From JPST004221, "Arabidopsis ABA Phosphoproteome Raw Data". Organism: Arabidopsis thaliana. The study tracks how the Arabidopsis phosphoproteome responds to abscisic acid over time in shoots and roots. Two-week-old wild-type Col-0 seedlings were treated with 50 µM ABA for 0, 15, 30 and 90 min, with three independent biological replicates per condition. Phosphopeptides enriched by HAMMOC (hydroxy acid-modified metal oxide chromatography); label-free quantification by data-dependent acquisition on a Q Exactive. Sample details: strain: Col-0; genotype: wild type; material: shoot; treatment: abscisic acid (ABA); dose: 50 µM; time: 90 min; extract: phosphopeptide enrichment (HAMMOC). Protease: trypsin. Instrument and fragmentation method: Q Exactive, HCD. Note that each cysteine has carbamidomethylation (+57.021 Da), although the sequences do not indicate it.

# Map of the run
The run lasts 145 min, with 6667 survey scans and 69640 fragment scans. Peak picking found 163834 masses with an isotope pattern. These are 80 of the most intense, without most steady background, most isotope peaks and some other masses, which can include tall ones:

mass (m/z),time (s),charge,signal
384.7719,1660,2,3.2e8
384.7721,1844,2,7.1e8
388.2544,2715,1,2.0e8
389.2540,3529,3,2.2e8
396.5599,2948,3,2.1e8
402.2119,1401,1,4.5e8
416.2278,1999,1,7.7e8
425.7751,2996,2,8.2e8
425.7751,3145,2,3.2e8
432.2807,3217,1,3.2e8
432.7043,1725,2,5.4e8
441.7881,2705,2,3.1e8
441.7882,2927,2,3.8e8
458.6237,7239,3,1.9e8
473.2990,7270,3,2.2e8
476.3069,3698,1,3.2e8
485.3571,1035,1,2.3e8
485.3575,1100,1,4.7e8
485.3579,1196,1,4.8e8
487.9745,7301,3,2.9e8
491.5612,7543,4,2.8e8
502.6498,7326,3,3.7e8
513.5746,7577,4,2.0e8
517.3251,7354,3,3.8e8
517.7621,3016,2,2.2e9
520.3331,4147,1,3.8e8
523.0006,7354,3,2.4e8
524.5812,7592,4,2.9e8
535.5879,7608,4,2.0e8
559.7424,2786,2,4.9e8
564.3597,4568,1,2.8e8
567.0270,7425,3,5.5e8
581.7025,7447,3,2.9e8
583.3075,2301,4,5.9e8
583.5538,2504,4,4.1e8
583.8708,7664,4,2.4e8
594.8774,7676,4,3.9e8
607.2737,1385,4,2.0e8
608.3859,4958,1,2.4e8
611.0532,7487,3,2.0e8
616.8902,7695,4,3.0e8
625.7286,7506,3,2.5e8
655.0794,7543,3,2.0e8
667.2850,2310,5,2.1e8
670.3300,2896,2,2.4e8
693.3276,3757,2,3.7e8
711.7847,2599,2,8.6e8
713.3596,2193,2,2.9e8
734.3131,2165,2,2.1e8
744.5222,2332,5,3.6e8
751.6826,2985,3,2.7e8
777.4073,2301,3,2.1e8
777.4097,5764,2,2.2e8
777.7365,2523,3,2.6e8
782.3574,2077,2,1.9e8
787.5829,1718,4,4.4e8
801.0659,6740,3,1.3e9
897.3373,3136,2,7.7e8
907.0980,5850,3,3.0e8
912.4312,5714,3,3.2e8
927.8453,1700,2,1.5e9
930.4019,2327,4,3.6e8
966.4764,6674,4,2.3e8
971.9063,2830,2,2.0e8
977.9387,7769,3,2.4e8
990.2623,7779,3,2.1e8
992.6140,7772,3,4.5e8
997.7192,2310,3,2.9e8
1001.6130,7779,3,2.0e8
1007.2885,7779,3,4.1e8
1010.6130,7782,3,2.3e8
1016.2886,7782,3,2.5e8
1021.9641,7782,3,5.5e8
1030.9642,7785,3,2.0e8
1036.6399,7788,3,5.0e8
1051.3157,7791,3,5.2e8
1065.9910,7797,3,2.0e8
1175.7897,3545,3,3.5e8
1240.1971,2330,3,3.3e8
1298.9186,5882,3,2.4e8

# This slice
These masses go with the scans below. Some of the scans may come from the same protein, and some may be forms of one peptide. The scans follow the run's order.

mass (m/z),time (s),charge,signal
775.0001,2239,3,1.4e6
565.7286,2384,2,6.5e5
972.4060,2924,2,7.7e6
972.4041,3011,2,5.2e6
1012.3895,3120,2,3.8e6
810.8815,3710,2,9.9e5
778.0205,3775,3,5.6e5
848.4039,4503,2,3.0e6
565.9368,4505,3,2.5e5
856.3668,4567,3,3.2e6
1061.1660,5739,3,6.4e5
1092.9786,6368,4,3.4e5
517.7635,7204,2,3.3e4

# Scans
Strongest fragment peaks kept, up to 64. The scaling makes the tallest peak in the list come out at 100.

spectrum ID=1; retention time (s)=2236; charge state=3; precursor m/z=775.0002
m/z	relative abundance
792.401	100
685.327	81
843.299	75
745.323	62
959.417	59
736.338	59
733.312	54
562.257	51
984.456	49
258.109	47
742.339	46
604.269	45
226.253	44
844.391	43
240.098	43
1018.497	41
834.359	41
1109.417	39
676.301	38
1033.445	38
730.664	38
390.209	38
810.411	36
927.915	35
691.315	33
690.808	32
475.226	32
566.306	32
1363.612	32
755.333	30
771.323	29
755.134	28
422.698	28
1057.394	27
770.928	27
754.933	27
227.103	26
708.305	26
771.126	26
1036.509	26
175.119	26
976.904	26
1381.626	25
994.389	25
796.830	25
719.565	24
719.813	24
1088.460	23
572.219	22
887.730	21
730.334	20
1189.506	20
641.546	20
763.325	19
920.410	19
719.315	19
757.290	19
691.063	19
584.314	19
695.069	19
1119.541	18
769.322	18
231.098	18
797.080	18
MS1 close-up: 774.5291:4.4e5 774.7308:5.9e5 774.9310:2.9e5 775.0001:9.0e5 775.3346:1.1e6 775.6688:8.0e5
Best candidate: EQLGRPEPETEDVS(ph)NGDTNR
Probability correct: 99%
Source protein: DEAD-box ATP-dependent RNA helicase 21 (RH21, P93008)
Peak identities:
175.119 → y1
227.103 → int(PE)
231.098 → int(ET)
240.098 → b2-H2O
258.109 → b2
390.209 → y3
422.698 → y8-H3PO4^2+
562.257 → y5
566.306 → b5-H2O
572.219 → int(PETED)
584.314 → b5
676.301 → y6
691.315 → b12^2+
708.305 → y13-H3PO4^2+
742.339 → precursor-H3PO4^3+
745.323 → y7-H3PO4
757.290 → y13^2+
769.322 → precursor-NH3^3+
792.401 → b7-H2O
810.411 → b7
843.299 → y7
844.391 → y8-H3PO4
927.915 → y17-H3PO4^2+
959.417 → y9-H3PO4
976.904 → y17^2+
984.456 → y18-H3PO4^2+
1018.497 → b9-H2O
1033.445 → y18^2+
1036.509 → b9
1057.394 → y9
1088.460 → y10-H3PO4
1119.541 → b10-H2O
1189.506 → y11-H3PO4
1363.612 → b12-H2O
1381.626 → b12

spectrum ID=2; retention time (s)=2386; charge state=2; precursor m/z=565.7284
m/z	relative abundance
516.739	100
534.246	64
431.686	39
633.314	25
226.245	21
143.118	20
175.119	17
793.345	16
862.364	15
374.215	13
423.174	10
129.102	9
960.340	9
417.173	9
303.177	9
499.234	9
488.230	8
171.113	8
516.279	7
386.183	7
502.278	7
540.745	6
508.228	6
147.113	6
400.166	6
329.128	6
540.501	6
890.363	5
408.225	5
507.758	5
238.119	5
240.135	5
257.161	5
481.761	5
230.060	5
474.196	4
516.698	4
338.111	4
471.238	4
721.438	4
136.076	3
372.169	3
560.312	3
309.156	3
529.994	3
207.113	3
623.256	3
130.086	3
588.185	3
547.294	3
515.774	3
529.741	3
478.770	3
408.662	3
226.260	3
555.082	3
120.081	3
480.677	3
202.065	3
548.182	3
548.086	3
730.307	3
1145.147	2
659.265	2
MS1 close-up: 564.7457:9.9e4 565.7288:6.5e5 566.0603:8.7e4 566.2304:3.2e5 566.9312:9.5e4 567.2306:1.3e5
Best candidate: GLS(ph)CVCAQR
Probability correct: 99%
Source protein: hypothetical protein (At2g44770, A0A178VNG3)
Peak identities:
143.118 → a2
171.113 → b2
175.119 → y1
240.135 → b3-H3PO4
303.177 → y2
338.111 → b3
374.215 → y3
400.166 → b4-H3PO4
431.686 → y7-H3PO4^2+
480.677 → y7^2+
488.230 → y8-H3PO4^2+
499.234 → b5-H3PO4
516.739 → precursor-H3PO4^2+
534.246 → y4
633.314 → y5
659.265 → b6-H3PO4
730.307 → b7-H3PO4
793.345 → y6
862.364 → y7-H3PO4
960.340 → y7

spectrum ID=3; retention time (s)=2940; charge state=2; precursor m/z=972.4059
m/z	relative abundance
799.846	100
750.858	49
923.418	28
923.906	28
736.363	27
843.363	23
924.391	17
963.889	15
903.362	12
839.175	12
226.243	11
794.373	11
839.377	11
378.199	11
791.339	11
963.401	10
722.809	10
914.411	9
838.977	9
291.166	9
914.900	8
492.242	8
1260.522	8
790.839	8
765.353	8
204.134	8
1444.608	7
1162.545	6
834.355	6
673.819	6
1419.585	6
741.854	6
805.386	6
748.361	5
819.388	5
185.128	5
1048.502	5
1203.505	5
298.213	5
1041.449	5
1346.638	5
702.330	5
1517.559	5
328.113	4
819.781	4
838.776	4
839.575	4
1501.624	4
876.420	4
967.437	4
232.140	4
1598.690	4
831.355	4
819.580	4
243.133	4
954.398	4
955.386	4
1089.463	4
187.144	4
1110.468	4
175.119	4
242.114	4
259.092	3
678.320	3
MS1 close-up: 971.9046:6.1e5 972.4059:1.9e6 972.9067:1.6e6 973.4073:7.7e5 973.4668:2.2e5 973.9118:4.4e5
Best candidate: EESPGPSGGGSVS(ph)PFNSSGK
Probability correct: 99%
Source protein: KH domain-containing protein At2g38610 (At2g38610, Q9ZVI3)
Peak identities:
204.134 → y2
242.114 → int(SPG)
259.092 → b2
291.166 → y3
328.113 → b3-H2O
378.199 → y4
492.242 → y5
673.819 → y15-H3PO4^2+
702.330 → y16-H3PO4^2+
722.809 → y15^2+
736.363 → y7
750.858 → y17-H3PO4^2+
790.839 → y17-H2O^2+
791.339 → y17-NH3^2+
794.373 → y18-H3PO4^2+
799.846 → y17^2+
805.386 → y8-H3PO4
834.355 → y18-H2O^2+
843.363 → y18^2+
903.362 → y8
923.418 → precursor-H3PO4^2+
963.401 → precursor-H2O^2+
963.889 → precursor-NH3^2+
1041.449 → b12
1048.502 → y11-H3PO4
1089.463 → y10
1110.468 → b13-H3PO4
1162.545 → y13-H3PO4
1203.505 → y12
1260.522 → y13
1346.638 → y15-H3PO4
1444.608 → y15
1501.624 → y16
1598.690 → y17

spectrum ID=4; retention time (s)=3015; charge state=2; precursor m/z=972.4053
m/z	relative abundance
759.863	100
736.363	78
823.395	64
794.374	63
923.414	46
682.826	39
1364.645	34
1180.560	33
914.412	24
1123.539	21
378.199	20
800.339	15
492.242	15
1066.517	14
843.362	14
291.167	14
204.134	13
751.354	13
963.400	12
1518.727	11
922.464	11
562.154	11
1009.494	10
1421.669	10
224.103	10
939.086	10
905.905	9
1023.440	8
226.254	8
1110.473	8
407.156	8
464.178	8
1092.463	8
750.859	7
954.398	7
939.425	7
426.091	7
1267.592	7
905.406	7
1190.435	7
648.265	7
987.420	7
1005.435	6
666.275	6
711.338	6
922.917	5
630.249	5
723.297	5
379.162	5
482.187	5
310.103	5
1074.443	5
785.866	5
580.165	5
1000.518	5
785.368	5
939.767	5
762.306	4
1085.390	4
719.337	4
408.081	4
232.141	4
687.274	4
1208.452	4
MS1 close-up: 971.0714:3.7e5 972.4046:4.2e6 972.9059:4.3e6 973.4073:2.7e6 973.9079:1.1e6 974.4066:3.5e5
The same precursor as scan 3. A modification may sit on another residue here, which would move the fragments between the two sites. Shared peaks include that scan's y2, y3, y4, y5, y7 and y18^2+.
Best candidate: EES(ph)PGPSGGGSVSPFNSSGK
Probability correct: 99%
Source protein: KH domain-containing protein At2g38610 (At2g38610, Q9ZVI3)
Peak identities:
204.134 → y2
291.167 → y3
378.199 → y4
408.081 → b3-H2O
426.091 → b3
482.187 → b5-H3PO4
492.242 → y5
562.154 → b5-H2O
580.165 → b5
666.275 → b7-H3PO4
682.826 → y15^2+
711.338 → y16^2+
719.337 → y7-NH3
723.297 → b8-H3PO4
736.363 → y7
750.859 → y17-H2O^2+
751.354 → y17-NH3^2+
759.863 → y17^2+
794.374 → y18-H3PO4^2+
823.395 → y8
843.362 → y18^2+
922.464 → y9
923.414 → precursor-H3PO4^2+
963.400 → precursor-H2O^2+
1009.494 → y10
1023.440 → b12-H3PO4
1066.517 → y11
1110.473 → b13-H3PO4
1123.539 → y12
1180.560 → y13
1190.435 → b13-H2O
1208.452 → b13
1267.592 → y14
1364.645 → y15
1421.669 → y16
1518.727 → y17

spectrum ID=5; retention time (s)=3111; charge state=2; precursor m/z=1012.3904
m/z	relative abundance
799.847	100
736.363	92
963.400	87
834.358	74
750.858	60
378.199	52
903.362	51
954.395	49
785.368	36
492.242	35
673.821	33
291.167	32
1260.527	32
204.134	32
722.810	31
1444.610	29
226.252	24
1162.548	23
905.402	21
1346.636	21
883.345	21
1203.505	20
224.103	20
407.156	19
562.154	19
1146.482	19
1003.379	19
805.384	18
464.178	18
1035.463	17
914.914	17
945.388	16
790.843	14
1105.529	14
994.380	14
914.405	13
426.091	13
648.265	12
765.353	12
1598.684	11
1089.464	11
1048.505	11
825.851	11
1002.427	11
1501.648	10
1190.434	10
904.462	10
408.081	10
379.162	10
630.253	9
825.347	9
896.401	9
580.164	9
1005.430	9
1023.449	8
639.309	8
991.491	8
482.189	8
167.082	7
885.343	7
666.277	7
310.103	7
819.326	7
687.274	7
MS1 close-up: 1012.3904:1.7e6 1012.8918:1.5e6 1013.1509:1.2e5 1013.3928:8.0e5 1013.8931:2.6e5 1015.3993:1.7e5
Compared with scan 3, the neutral mass is about 79.97 Da heavier. The peaks in common include that scan's y8, y10, y12, y13, y15, y15^2+, y17 and y17^2+. Moved by the same mass, divided by the ion's charge: scan 3's y18^2+ to 883.345.
Best candidate: EES(ph)PGPSGGGSVS(ph)PFNSSGK
Probability correct: 99%
Source protein: KH domain-containing protein At2g38610 (At2g38610, Q9ZVI3)
Peak identities:
204.134 → y2
291.167 → y3
378.199 → y4
408.081 → b3-H2O
426.091 → b3
482.189 → b5-H3PO4
492.242 → y5
562.154 → b5-H2O
580.164 → b5
639.309 → y6
666.277 → b7-H3PO4
673.821 → y15-H3PO4^2+
722.810 → y15^2+
736.363 → y7
750.858 → y17-H3PO4^2+
790.843 → y17-H2O^2+
799.847 → y17^2+
805.384 → y8-H3PO4
834.358 → y18-H3PO4^2+
883.345 → y18^2+
885.343 → y8-H2O
903.362 → y8
963.400 → precursor-H3PO4^2+
991.491 → y10-H3PO4
1002.427 → y9
1003.379 → precursor-H2O^2+
1048.505 → y11-H3PO4
1089.464 → y10
1105.529 → y12-H3PO4
1146.482 → y11
1162.548 → y13-H3PO4
1190.434 → b13-H3PO4
1203.505 → y12
1260.527 → y13
1346.636 → y15-H3PO4
1444.610 → y15
1598.684 → y17

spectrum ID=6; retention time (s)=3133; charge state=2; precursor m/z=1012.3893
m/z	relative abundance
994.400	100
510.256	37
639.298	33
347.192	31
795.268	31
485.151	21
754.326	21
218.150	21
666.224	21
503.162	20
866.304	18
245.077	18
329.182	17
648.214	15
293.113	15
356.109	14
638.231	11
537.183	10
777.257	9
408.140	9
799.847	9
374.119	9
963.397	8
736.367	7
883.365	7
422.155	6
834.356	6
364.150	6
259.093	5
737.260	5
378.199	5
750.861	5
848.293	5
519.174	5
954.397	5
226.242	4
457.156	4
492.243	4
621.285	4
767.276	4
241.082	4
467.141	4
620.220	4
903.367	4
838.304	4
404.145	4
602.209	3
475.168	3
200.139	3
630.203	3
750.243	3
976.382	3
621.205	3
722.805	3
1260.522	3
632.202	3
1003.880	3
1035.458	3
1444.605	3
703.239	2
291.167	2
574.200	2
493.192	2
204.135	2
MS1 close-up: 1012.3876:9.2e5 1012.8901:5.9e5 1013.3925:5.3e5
The same precursor as scan 5 and at about the same time. The peaks in common include that scan's y5, y6, y7, y8, y13, y15, y15^2+ and y17^2+.
Best candidate: EES(ph)PGPSGGGSVS(ph)PFNSSGK
Probability correct: 95%
Source protein: KH domain-containing protein At2g38610 (At2g38610, Q9ZVI3)
Peak identities:
204.135 → y2
241.082 → b2-H2O
259.093 → b2
291.167 → y3
378.199 → y4
492.243 → y5
639.298 → y6
722.805 → y15^2+
736.367 → y7
750.861 → y17-H3PO4^2+
799.847 → y17^2+
834.356 → y18-H3PO4^2+
903.367 → y8
963.397 → precursor-H3PO4^2+
1003.880 → precursor-NH3^2+
1260.522 → y13
1444.605 → y15

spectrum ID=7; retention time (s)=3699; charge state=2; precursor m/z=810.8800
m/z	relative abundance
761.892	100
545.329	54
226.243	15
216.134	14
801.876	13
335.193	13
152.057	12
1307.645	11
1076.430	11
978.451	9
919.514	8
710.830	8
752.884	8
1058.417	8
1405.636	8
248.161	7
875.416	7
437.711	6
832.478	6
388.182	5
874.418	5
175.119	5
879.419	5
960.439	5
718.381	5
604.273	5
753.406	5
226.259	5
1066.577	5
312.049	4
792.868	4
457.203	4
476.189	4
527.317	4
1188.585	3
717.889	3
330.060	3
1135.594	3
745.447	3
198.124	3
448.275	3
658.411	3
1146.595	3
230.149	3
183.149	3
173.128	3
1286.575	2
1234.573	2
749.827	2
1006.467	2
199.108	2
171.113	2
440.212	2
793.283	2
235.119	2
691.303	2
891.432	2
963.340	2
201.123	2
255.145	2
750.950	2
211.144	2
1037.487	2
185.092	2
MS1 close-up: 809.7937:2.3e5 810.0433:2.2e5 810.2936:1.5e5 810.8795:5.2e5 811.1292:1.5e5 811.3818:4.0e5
Best candidate: SKGDS(ph)FSSSIPLSTK
Probability correct: 99%
Source protein: Chitin elicitor receptor kinase 1 (CERK1, A8R7E6)
Peak identities:
173.128 → int(SI-CO)
183.149 → int(IP-CO)
198.124 → b2-H2O
199.108 → b2-NH3
201.123 → int(SI)
211.144 → int(IP)
216.134 → b2
230.149 → y2-H2O
248.161 → y2
255.145 → b3-H2O
335.193 → y3
388.182 → b4
448.275 → y4
457.203 → b5-H3PO4
527.317 → y5-H2O
545.329 → y5
604.273 → b6-H3PO4
658.411 → y6
691.303 → b7-H3PO4
718.381 → y14-H3PO4^2+
745.447 → y7
761.892 → precursor-H3PO4^2+
801.876 → precursor-H2O^2+
832.478 → y8
919.514 → y9
963.340 → b9
978.451 → b10-H3PO4
1058.417 → b10-H2O
1066.577 → y10
1076.430 → b10
1135.594 → y11-H3PO4
1188.585 → b12-H3PO4
1286.575 → b12
1307.645 → y13-H3PO4
1405.636 → y13

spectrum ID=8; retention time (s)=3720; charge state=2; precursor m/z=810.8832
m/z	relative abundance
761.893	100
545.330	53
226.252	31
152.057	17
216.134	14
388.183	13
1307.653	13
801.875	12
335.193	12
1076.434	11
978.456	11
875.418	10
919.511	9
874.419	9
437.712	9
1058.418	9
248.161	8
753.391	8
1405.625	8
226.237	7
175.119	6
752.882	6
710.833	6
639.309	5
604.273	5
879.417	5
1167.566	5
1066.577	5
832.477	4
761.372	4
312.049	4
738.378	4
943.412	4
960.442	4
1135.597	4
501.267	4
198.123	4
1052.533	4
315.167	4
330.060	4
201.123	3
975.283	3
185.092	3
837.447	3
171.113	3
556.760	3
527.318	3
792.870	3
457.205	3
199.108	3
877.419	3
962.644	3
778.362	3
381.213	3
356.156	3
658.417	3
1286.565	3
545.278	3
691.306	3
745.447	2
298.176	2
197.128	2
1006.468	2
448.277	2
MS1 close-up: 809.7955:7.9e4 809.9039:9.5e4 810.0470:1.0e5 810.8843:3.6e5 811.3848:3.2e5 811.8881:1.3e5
The same precursor as scan 7 and at about the same time. The peaks in common include that scan's y4, y5, y6, y7, y8, y9, y10 and y13.
Best candidate: SKGDS(ph)FSSSIPLSTK
Probability correct: 99%
Source protein: Chitin elicitor receptor kinase 1 (CERK1, A8R7E6)
Peak identities:
198.123 → b2-H2O
199.108 → b2-NH3
201.123 → int(SI)
216.134 → b2
248.161 → y2
298.176 → int(SIP)
335.193 → y3
388.183 → b4
448.277 → y4
457.205 → b5-H3PO4
527.318 → y5-H2O
545.330 → y5
604.273 → b6-H3PO4
658.417 → y6
691.306 → b7-H3PO4
745.447 → y7
761.893 → precursor-H3PO4^2+
801.875 → precursor-H2O^2+
832.477 → y8
919.511 → y9
978.456 → b10-H3PO4
1058.418 → b10-H2O
1066.577 → y10
1076.434 → b10
1135.597 → y11-H3PO4
1286.565 → b12
1307.653 → y13-H3PO4
1405.625 → y13

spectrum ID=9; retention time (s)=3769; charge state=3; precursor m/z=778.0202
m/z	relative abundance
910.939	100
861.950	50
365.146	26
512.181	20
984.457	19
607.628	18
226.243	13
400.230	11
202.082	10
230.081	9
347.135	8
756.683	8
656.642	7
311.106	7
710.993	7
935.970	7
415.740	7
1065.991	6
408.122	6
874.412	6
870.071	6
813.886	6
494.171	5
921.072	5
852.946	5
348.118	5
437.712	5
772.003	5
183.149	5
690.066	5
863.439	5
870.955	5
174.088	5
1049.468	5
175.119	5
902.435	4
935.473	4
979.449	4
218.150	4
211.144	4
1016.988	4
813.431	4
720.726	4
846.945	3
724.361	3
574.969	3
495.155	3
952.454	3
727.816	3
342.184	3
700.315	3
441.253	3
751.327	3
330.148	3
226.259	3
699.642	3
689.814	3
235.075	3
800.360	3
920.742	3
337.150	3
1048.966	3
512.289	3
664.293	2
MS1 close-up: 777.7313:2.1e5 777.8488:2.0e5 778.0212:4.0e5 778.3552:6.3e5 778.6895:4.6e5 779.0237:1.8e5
Best candidate: NSYM(ox)PPSLVYEQRPSS(ph)PQR
Probability correct: 75%
Also possible: NSYM(ox)PPSLVYEQRPS(ph)SPQR 20%
Too few site-determining ions to place the modification firmly.
Source protein: hypothetical protein (AN1_LOCUS8064, A0A654ETK0)
Peak identities (best match):
174.088 → a2
175.119 → y1
202.082 → b2
311.106 → int(YM(ox))
337.150 → a3
347.135 → b3-H2O
348.118 → b3-NH3
365.146 → b3
400.230 → y3
494.171 → b4-H2O
495.155 → b4-NH3
512.181 → b4
656.642 → y16^3+
664.293 → y10^2+
710.993 → y17^3+
756.683 → precursor-CH4SO^3+
813.431 → y14-H3PO4^2+
813.886 → y13^2+
861.950 → y15-H3PO4^2+
874.412 → b15-H2O^2+
910.939 → y15^2+
935.473 → y16-H3PO4^2+
935.970 → y16-H3PO4^2+ 13C
952.454 → y16-CH4SO^2+
984.457 → y16^2+
1065.991 → y17^2+

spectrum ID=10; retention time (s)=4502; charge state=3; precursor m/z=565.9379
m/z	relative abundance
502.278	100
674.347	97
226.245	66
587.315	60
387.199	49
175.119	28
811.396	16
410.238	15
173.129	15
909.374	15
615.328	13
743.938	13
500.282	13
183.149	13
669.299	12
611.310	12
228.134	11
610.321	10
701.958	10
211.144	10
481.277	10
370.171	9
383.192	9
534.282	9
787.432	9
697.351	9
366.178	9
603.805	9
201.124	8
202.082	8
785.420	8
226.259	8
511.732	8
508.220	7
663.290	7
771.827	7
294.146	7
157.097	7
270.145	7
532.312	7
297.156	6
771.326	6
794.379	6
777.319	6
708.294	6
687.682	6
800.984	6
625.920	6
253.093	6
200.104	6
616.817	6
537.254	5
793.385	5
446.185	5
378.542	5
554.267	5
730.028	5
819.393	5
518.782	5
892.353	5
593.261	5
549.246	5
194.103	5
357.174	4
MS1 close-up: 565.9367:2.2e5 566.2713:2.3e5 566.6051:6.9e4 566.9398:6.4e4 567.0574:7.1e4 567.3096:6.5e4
Best candidate: VQS(ph)LAESNLSSLPDR
Probability correct: 95%
Source protein: Jasmonate-induced oxygenase 2 (JOX2, Q9FFF6)
Peak identities:
173.129 → int(LS-CO)
175.119 → y1
183.149 → int(LP-CO)
194.103 → y3^2+
201.124 → int(LS)
202.082 → int(SN)
211.144 → int(LP)
228.134 → b2
297.156 → b3-H3PO4
370.171 → y3-NH3
387.199 → y3
410.238 → b4-H3PO4
481.277 → b5-H3PO4
500.282 → y4
508.220 → b4
587.315 → y5
610.321 → b6-H3PO4
674.347 → y6
697.351 → b7-H3PO4
708.294 → b6
777.319 → b7-H2O
787.432 → y7
811.396 → b8-H3PO4
892.353 → b8-NH3
909.374 → b8

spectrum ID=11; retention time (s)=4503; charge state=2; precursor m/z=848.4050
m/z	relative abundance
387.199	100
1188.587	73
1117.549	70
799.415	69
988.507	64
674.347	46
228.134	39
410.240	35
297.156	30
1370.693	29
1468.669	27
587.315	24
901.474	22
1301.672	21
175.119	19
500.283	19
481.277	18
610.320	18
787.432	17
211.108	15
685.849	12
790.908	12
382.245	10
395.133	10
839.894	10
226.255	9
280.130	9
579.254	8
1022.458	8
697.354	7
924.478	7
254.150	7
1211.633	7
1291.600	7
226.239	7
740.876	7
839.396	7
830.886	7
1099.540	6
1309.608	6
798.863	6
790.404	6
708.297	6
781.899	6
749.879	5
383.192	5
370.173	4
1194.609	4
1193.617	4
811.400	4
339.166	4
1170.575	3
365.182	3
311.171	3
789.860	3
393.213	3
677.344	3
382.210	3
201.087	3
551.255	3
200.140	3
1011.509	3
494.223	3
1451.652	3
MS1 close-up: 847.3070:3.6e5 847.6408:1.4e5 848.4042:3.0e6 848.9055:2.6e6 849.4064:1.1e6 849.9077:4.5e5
The same neutral mass as scan 10, in a different charge state and at about the same time. Shared peaks include scan 10's b2, b6, y1, y3, y4, y5, y6 and y7.
Best candidate: VQS(ph)LAESNLSSLPDR
Probability correct: 99%
Source protein: Jasmonate-induced oxygenase 2 (JOX2, Q9FFF6)
Peak identities:
175.119 → y1
200.140 → a2
201.087 → int(AE)
211.108 → b2-NH3
228.134 → b2
297.156 → b3-H3PO4
370.173 → y3-NH3
387.199 → y3
395.133 → b3
410.240 → b4-H3PO4
481.277 → b5-H3PO4
500.283 → y4
551.255 → a5
579.254 → b5
587.315 → y5
610.320 → b6-H3PO4
674.347 → y6
685.849 → y13-H3PO4^2+
697.354 → b7-H3PO4
708.297 → b6
749.879 → y14-H3PO4^2+
787.432 → y7
789.860 → y14-H2O^2+
798.863 → y14^2+
799.415 → precursor-H3PO4^2+
811.400 → b8-H3PO4
839.396 → precursor-H2O^2+
839.894 → precursor-NH3^2+
901.474 → y8
924.478 → b9-H3PO4
988.507 → y9
1011.509 → b10-H3PO4
1022.458 → b9
1099.540 → y10-H2O
1117.549 → y10
1170.575 → y11-H2O
1188.587 → y11
1211.633 → b12-H3PO4
1291.600 → b12-H2O
1301.672 → y12
1309.608 → b12
1370.693 → y13-H3PO4
1451.652 → y13-NH3
1468.669 → y13

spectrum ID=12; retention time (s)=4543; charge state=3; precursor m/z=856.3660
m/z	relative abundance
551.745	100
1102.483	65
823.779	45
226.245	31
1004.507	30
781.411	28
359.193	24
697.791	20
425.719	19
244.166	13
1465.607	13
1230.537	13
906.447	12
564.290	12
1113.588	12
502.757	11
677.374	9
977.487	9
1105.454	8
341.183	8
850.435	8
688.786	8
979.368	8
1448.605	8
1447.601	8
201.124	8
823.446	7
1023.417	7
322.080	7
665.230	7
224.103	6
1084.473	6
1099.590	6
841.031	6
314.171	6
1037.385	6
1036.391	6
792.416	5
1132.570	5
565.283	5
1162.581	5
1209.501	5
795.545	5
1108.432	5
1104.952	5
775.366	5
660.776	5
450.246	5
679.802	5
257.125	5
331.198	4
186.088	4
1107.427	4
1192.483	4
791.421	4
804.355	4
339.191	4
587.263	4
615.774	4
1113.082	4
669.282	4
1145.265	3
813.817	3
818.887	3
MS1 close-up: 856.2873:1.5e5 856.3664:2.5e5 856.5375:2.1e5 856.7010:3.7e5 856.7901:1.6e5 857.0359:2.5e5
Best candidate: LSGTPGM(ox)TM(ox)DWQGAPGS(ph)PSSYTVK
Probability correct: 90%
Source protein: KH domain-containing protein At2g38610 (At2g38610, Q9ZVI3)
Peak identities:
186.088 → int(QG)
201.124 → b2
257.125 → int(QGA)
322.080 → int(PGS(ph))
331.198 → a4
341.183 → b4-H2O
359.193 → b4
425.719 → y8-H3PO4^2+
502.757 → y10-H3PO4^2+
551.745 → y10^2+
587.263 → y11^2+
615.774 → y12^2+
665.230 → int(PGM(ox)TM(ox)D)
679.802 → y13^2+
781.411 → y7
850.435 → y8-H3PO4
1004.507 → y10-H3PO4
1023.417 → b10
1084.473 → y10-H2O
1102.483 → y10
1104.952 → y20^2+
1105.454 → y20^2+ 13C
1132.570 → y12-H3PO4
1209.501 → b11
1230.537 → y12
1447.601 → b14-H2O
1448.605 → b14-H2O 13C
1465.607 → b14

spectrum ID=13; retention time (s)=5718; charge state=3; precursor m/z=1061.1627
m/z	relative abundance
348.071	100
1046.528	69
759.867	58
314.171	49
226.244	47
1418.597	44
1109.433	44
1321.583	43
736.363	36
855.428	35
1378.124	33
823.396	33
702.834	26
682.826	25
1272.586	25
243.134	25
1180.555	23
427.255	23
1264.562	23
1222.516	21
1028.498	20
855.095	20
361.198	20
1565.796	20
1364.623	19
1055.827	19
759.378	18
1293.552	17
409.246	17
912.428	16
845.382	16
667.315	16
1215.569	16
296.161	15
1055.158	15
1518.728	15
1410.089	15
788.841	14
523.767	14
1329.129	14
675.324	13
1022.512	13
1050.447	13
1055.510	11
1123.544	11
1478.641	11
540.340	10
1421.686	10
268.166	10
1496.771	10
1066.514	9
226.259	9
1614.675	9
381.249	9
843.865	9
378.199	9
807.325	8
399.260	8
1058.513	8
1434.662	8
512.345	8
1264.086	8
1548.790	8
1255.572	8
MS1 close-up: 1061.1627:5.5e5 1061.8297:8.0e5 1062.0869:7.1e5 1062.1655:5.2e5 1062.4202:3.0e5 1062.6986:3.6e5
Against scan 3, the neutral mass is about 1237.67 Da heavier. Shared peaks include that scan's y4 and y7. Moved by the same mass: that scan's b2 to 1496.771 (b13 here).
Best candidate: ELALLNSNNLREES(ph)PGPSGGGSVSPFNSSGK
Probability correct: 95%
Source protein: KH domain-containing protein At2g38610 (At2g38610, Q9ZVI3)
Peak identities:
243.134 → b2
296.161 → b3-H2O
314.171 → b3
378.199 → y4
399.260 → a4
409.246 → b4-H2O
427.255 → b4
512.345 → a5
540.340 → b5
682.826 → y15^2+
702.834 → y16-NH3^2+
736.363 → y7
759.867 → y17^2+
823.396 → y8
1028.498 → precursor-H3PO4^3+
1050.447 → y21^2+
1055.158 → precursor-H2O^3+
1066.514 → y11
1123.544 → y12
1180.555 → y13
1215.569 → y25-H3PO4^2+
1264.562 → y25^2+
1272.586 → y26-H3PO4^2+
1321.583 → y26^2+
1329.129 → y27-H3PO4^2+
1378.124 → y27^2+
1421.686 → y16
1434.662 → y28^2+
1496.771 → b13
1518.728 → y17
1565.796 → b14-H3PO4

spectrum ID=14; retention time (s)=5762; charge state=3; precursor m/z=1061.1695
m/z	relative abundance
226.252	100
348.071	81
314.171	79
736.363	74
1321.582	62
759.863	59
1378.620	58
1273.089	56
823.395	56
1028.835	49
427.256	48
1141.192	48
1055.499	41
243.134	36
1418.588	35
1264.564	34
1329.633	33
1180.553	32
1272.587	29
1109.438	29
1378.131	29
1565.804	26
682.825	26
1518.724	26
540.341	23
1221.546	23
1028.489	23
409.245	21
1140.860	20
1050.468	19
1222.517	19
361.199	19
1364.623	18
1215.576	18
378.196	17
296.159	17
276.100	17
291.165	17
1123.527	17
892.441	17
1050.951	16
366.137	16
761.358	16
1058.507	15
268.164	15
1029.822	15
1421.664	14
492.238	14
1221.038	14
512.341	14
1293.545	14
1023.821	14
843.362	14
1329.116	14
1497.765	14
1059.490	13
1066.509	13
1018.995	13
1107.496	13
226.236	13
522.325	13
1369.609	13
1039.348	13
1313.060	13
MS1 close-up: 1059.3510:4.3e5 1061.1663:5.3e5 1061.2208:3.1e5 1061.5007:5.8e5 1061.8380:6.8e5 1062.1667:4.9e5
Same precursor as scan 13. The peaks in common include that scan's y15^2+, y16, y17, y17^2+, y21^2+, y25^2+, y26^2+ and y27^2+.
Best candidate: ELALLNSNNLREES(ph)PGPSGGGSVSPFNSSGK
Probability correct: 98%
Source protein: KH domain-containing protein At2g38610 (At2g38610, Q9ZVI3)
Peak identities:
243.134 → b2
291.165 → y3
296.159 → b3-H2O
314.171 → b3
378.196 → y4
409.245 → b4-H2O
427.256 → b4
492.238 → y5
512.341 → a5
522.325 → b5-H2O
540.341 → b5
682.825 → y15^2+
736.363 → y7
759.863 → y17^2+
823.395 → y8
843.362 → y18^2+
1028.489 → precursor-H3PO4^3+
1050.468 → y21^2+
1055.499 → precursor-NH3^3+
1058.507 → b20^2+
1066.509 → y11
1123.527 → y12
1180.553 → y13
1215.576 → y25-H3PO4^2+
1221.038 → y24^2+
1221.546 → y24^2+ 13C
1264.564 → y25^2+
1272.587 → y26-H3PO4^2+
1273.089 → y26-H3PO4^2+ 13C
1313.060 → y26-NH3^2+
1321.582 → y26^2+
1329.116 → y27-H3PO4^2+
1364.623 → y15
1369.609 → y27-NH3^2+
1378.131 → y27^2+
1421.664 → y16
1518.724 → y17
1565.804 → b14-H3PO4

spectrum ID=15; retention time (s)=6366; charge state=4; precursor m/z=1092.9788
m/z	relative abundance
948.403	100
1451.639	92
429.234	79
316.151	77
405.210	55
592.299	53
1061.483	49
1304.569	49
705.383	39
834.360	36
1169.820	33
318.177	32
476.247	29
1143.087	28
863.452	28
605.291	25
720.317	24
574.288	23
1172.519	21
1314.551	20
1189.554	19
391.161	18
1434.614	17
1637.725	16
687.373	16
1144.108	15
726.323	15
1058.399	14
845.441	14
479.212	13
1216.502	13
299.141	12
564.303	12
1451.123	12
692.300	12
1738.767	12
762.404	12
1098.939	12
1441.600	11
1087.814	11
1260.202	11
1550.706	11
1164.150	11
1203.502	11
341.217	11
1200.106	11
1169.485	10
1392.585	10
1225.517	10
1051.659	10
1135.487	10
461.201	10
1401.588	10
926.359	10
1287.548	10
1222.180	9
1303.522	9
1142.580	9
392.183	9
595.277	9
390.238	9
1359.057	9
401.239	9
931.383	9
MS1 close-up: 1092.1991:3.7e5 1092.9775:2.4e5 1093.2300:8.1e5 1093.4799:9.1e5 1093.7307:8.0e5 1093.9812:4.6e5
Best candidate: DSIIYLGTPDGPTCHTGEETCYYTSVFDQLNNDEASGNK
Probability correct: 99%
Source protein: Histidine biosynthesis bifunctional protein hisIE, chloroplastic (HISN2, O82768)
Peak identities:
316.151 → b3
318.177 → y3
390.238 → int(IIY)
391.161 → int(FDQ)
401.239 → a4
405.210 → y4
429.234 → b4
476.247 → y5
564.303 → a5
574.288 → b5-H2O
592.299 → b5
595.277 → y11^2+
605.291 → y6
687.373 → b6-H2O
705.383 → b6
720.317 → y7
726.323 → y13^2+
762.404 → b7
834.360 → y8
845.441 → b8-H2O
863.452 → b8
931.383 → y9-NH3
948.403 → y9
1061.483 → y10
1169.485 → y31^3+
1169.820 → y31^3+ 13C
1172.519 → y11-NH3
1189.554 → y11
1222.180 → y33^3+
1225.517 → b22-H2O^2+
1287.548 → y12-NH3
1304.569 → y12
1434.614 → y13-NH3
1451.639 → y13
1550.706 → y14

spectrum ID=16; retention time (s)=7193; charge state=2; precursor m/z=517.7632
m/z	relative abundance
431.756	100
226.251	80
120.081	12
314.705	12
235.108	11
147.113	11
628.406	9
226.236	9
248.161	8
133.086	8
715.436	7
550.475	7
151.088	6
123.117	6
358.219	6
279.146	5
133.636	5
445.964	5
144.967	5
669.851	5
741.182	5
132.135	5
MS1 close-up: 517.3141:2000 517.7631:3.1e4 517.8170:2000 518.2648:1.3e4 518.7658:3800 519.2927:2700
Best candidate: unassigned

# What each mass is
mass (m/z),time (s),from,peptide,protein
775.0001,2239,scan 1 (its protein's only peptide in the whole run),EQLGRPEPETEDVS(ph)NGDTNR,RH21 (rests on one peptide)
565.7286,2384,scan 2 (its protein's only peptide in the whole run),GLS(ph)CVCAQR,hypothetical protein (A0A178VNG3) (rests on one peptide)
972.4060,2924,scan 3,EESPGPSGGGSVS(ph)PFNSSGK,At2g38610
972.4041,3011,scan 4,EES(ph)PGPSGGGSVSPFNSSGK,At2g38610
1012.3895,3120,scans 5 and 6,EES(ph)PGPSGGGSVS(ph)PFNSSGK,At2g38610
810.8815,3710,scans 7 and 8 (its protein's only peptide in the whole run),SKGDS(ph)FSSSIPLSTK,CERK1 (rests on one peptide)
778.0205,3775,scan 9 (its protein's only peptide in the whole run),NSYM(ox)PPSLVYEQRPSS(ph)PQR (site uncertain),hypothetical protein (A0A654ETK0) (rests on one peptide)
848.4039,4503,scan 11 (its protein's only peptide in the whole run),VQS(ph)LAESNLSSLPDR,JOX2 (rests on one peptide)
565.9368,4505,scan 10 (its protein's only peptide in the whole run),VQS(ph)LAESNLSSLPDR,JOX2 (rests on one peptide)
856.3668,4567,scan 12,LSGTPGM(ox)TM(ox)DWQGAPGS(ph)PSSYTVK,At2g38610
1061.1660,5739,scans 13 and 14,ELALLNSNNLREES(ph)PGPSGGGSVSPFNSSGK,At2g38610
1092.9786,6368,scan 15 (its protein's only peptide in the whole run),DSIIYLGTPDGPTCHTGEETCYYTSVFDQLNNDEASGNK,HISN2 (rests on one peptide)
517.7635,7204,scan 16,not assigned,-

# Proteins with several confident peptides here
- Scans 3, 4, 5, 6, 12, 13 and 14: 3 peptides of KH domain-containing protein At2g38610 (At2g38610, Q9ZVI3). These scans cover residues 112-135 and 250-280 of its 286 residues.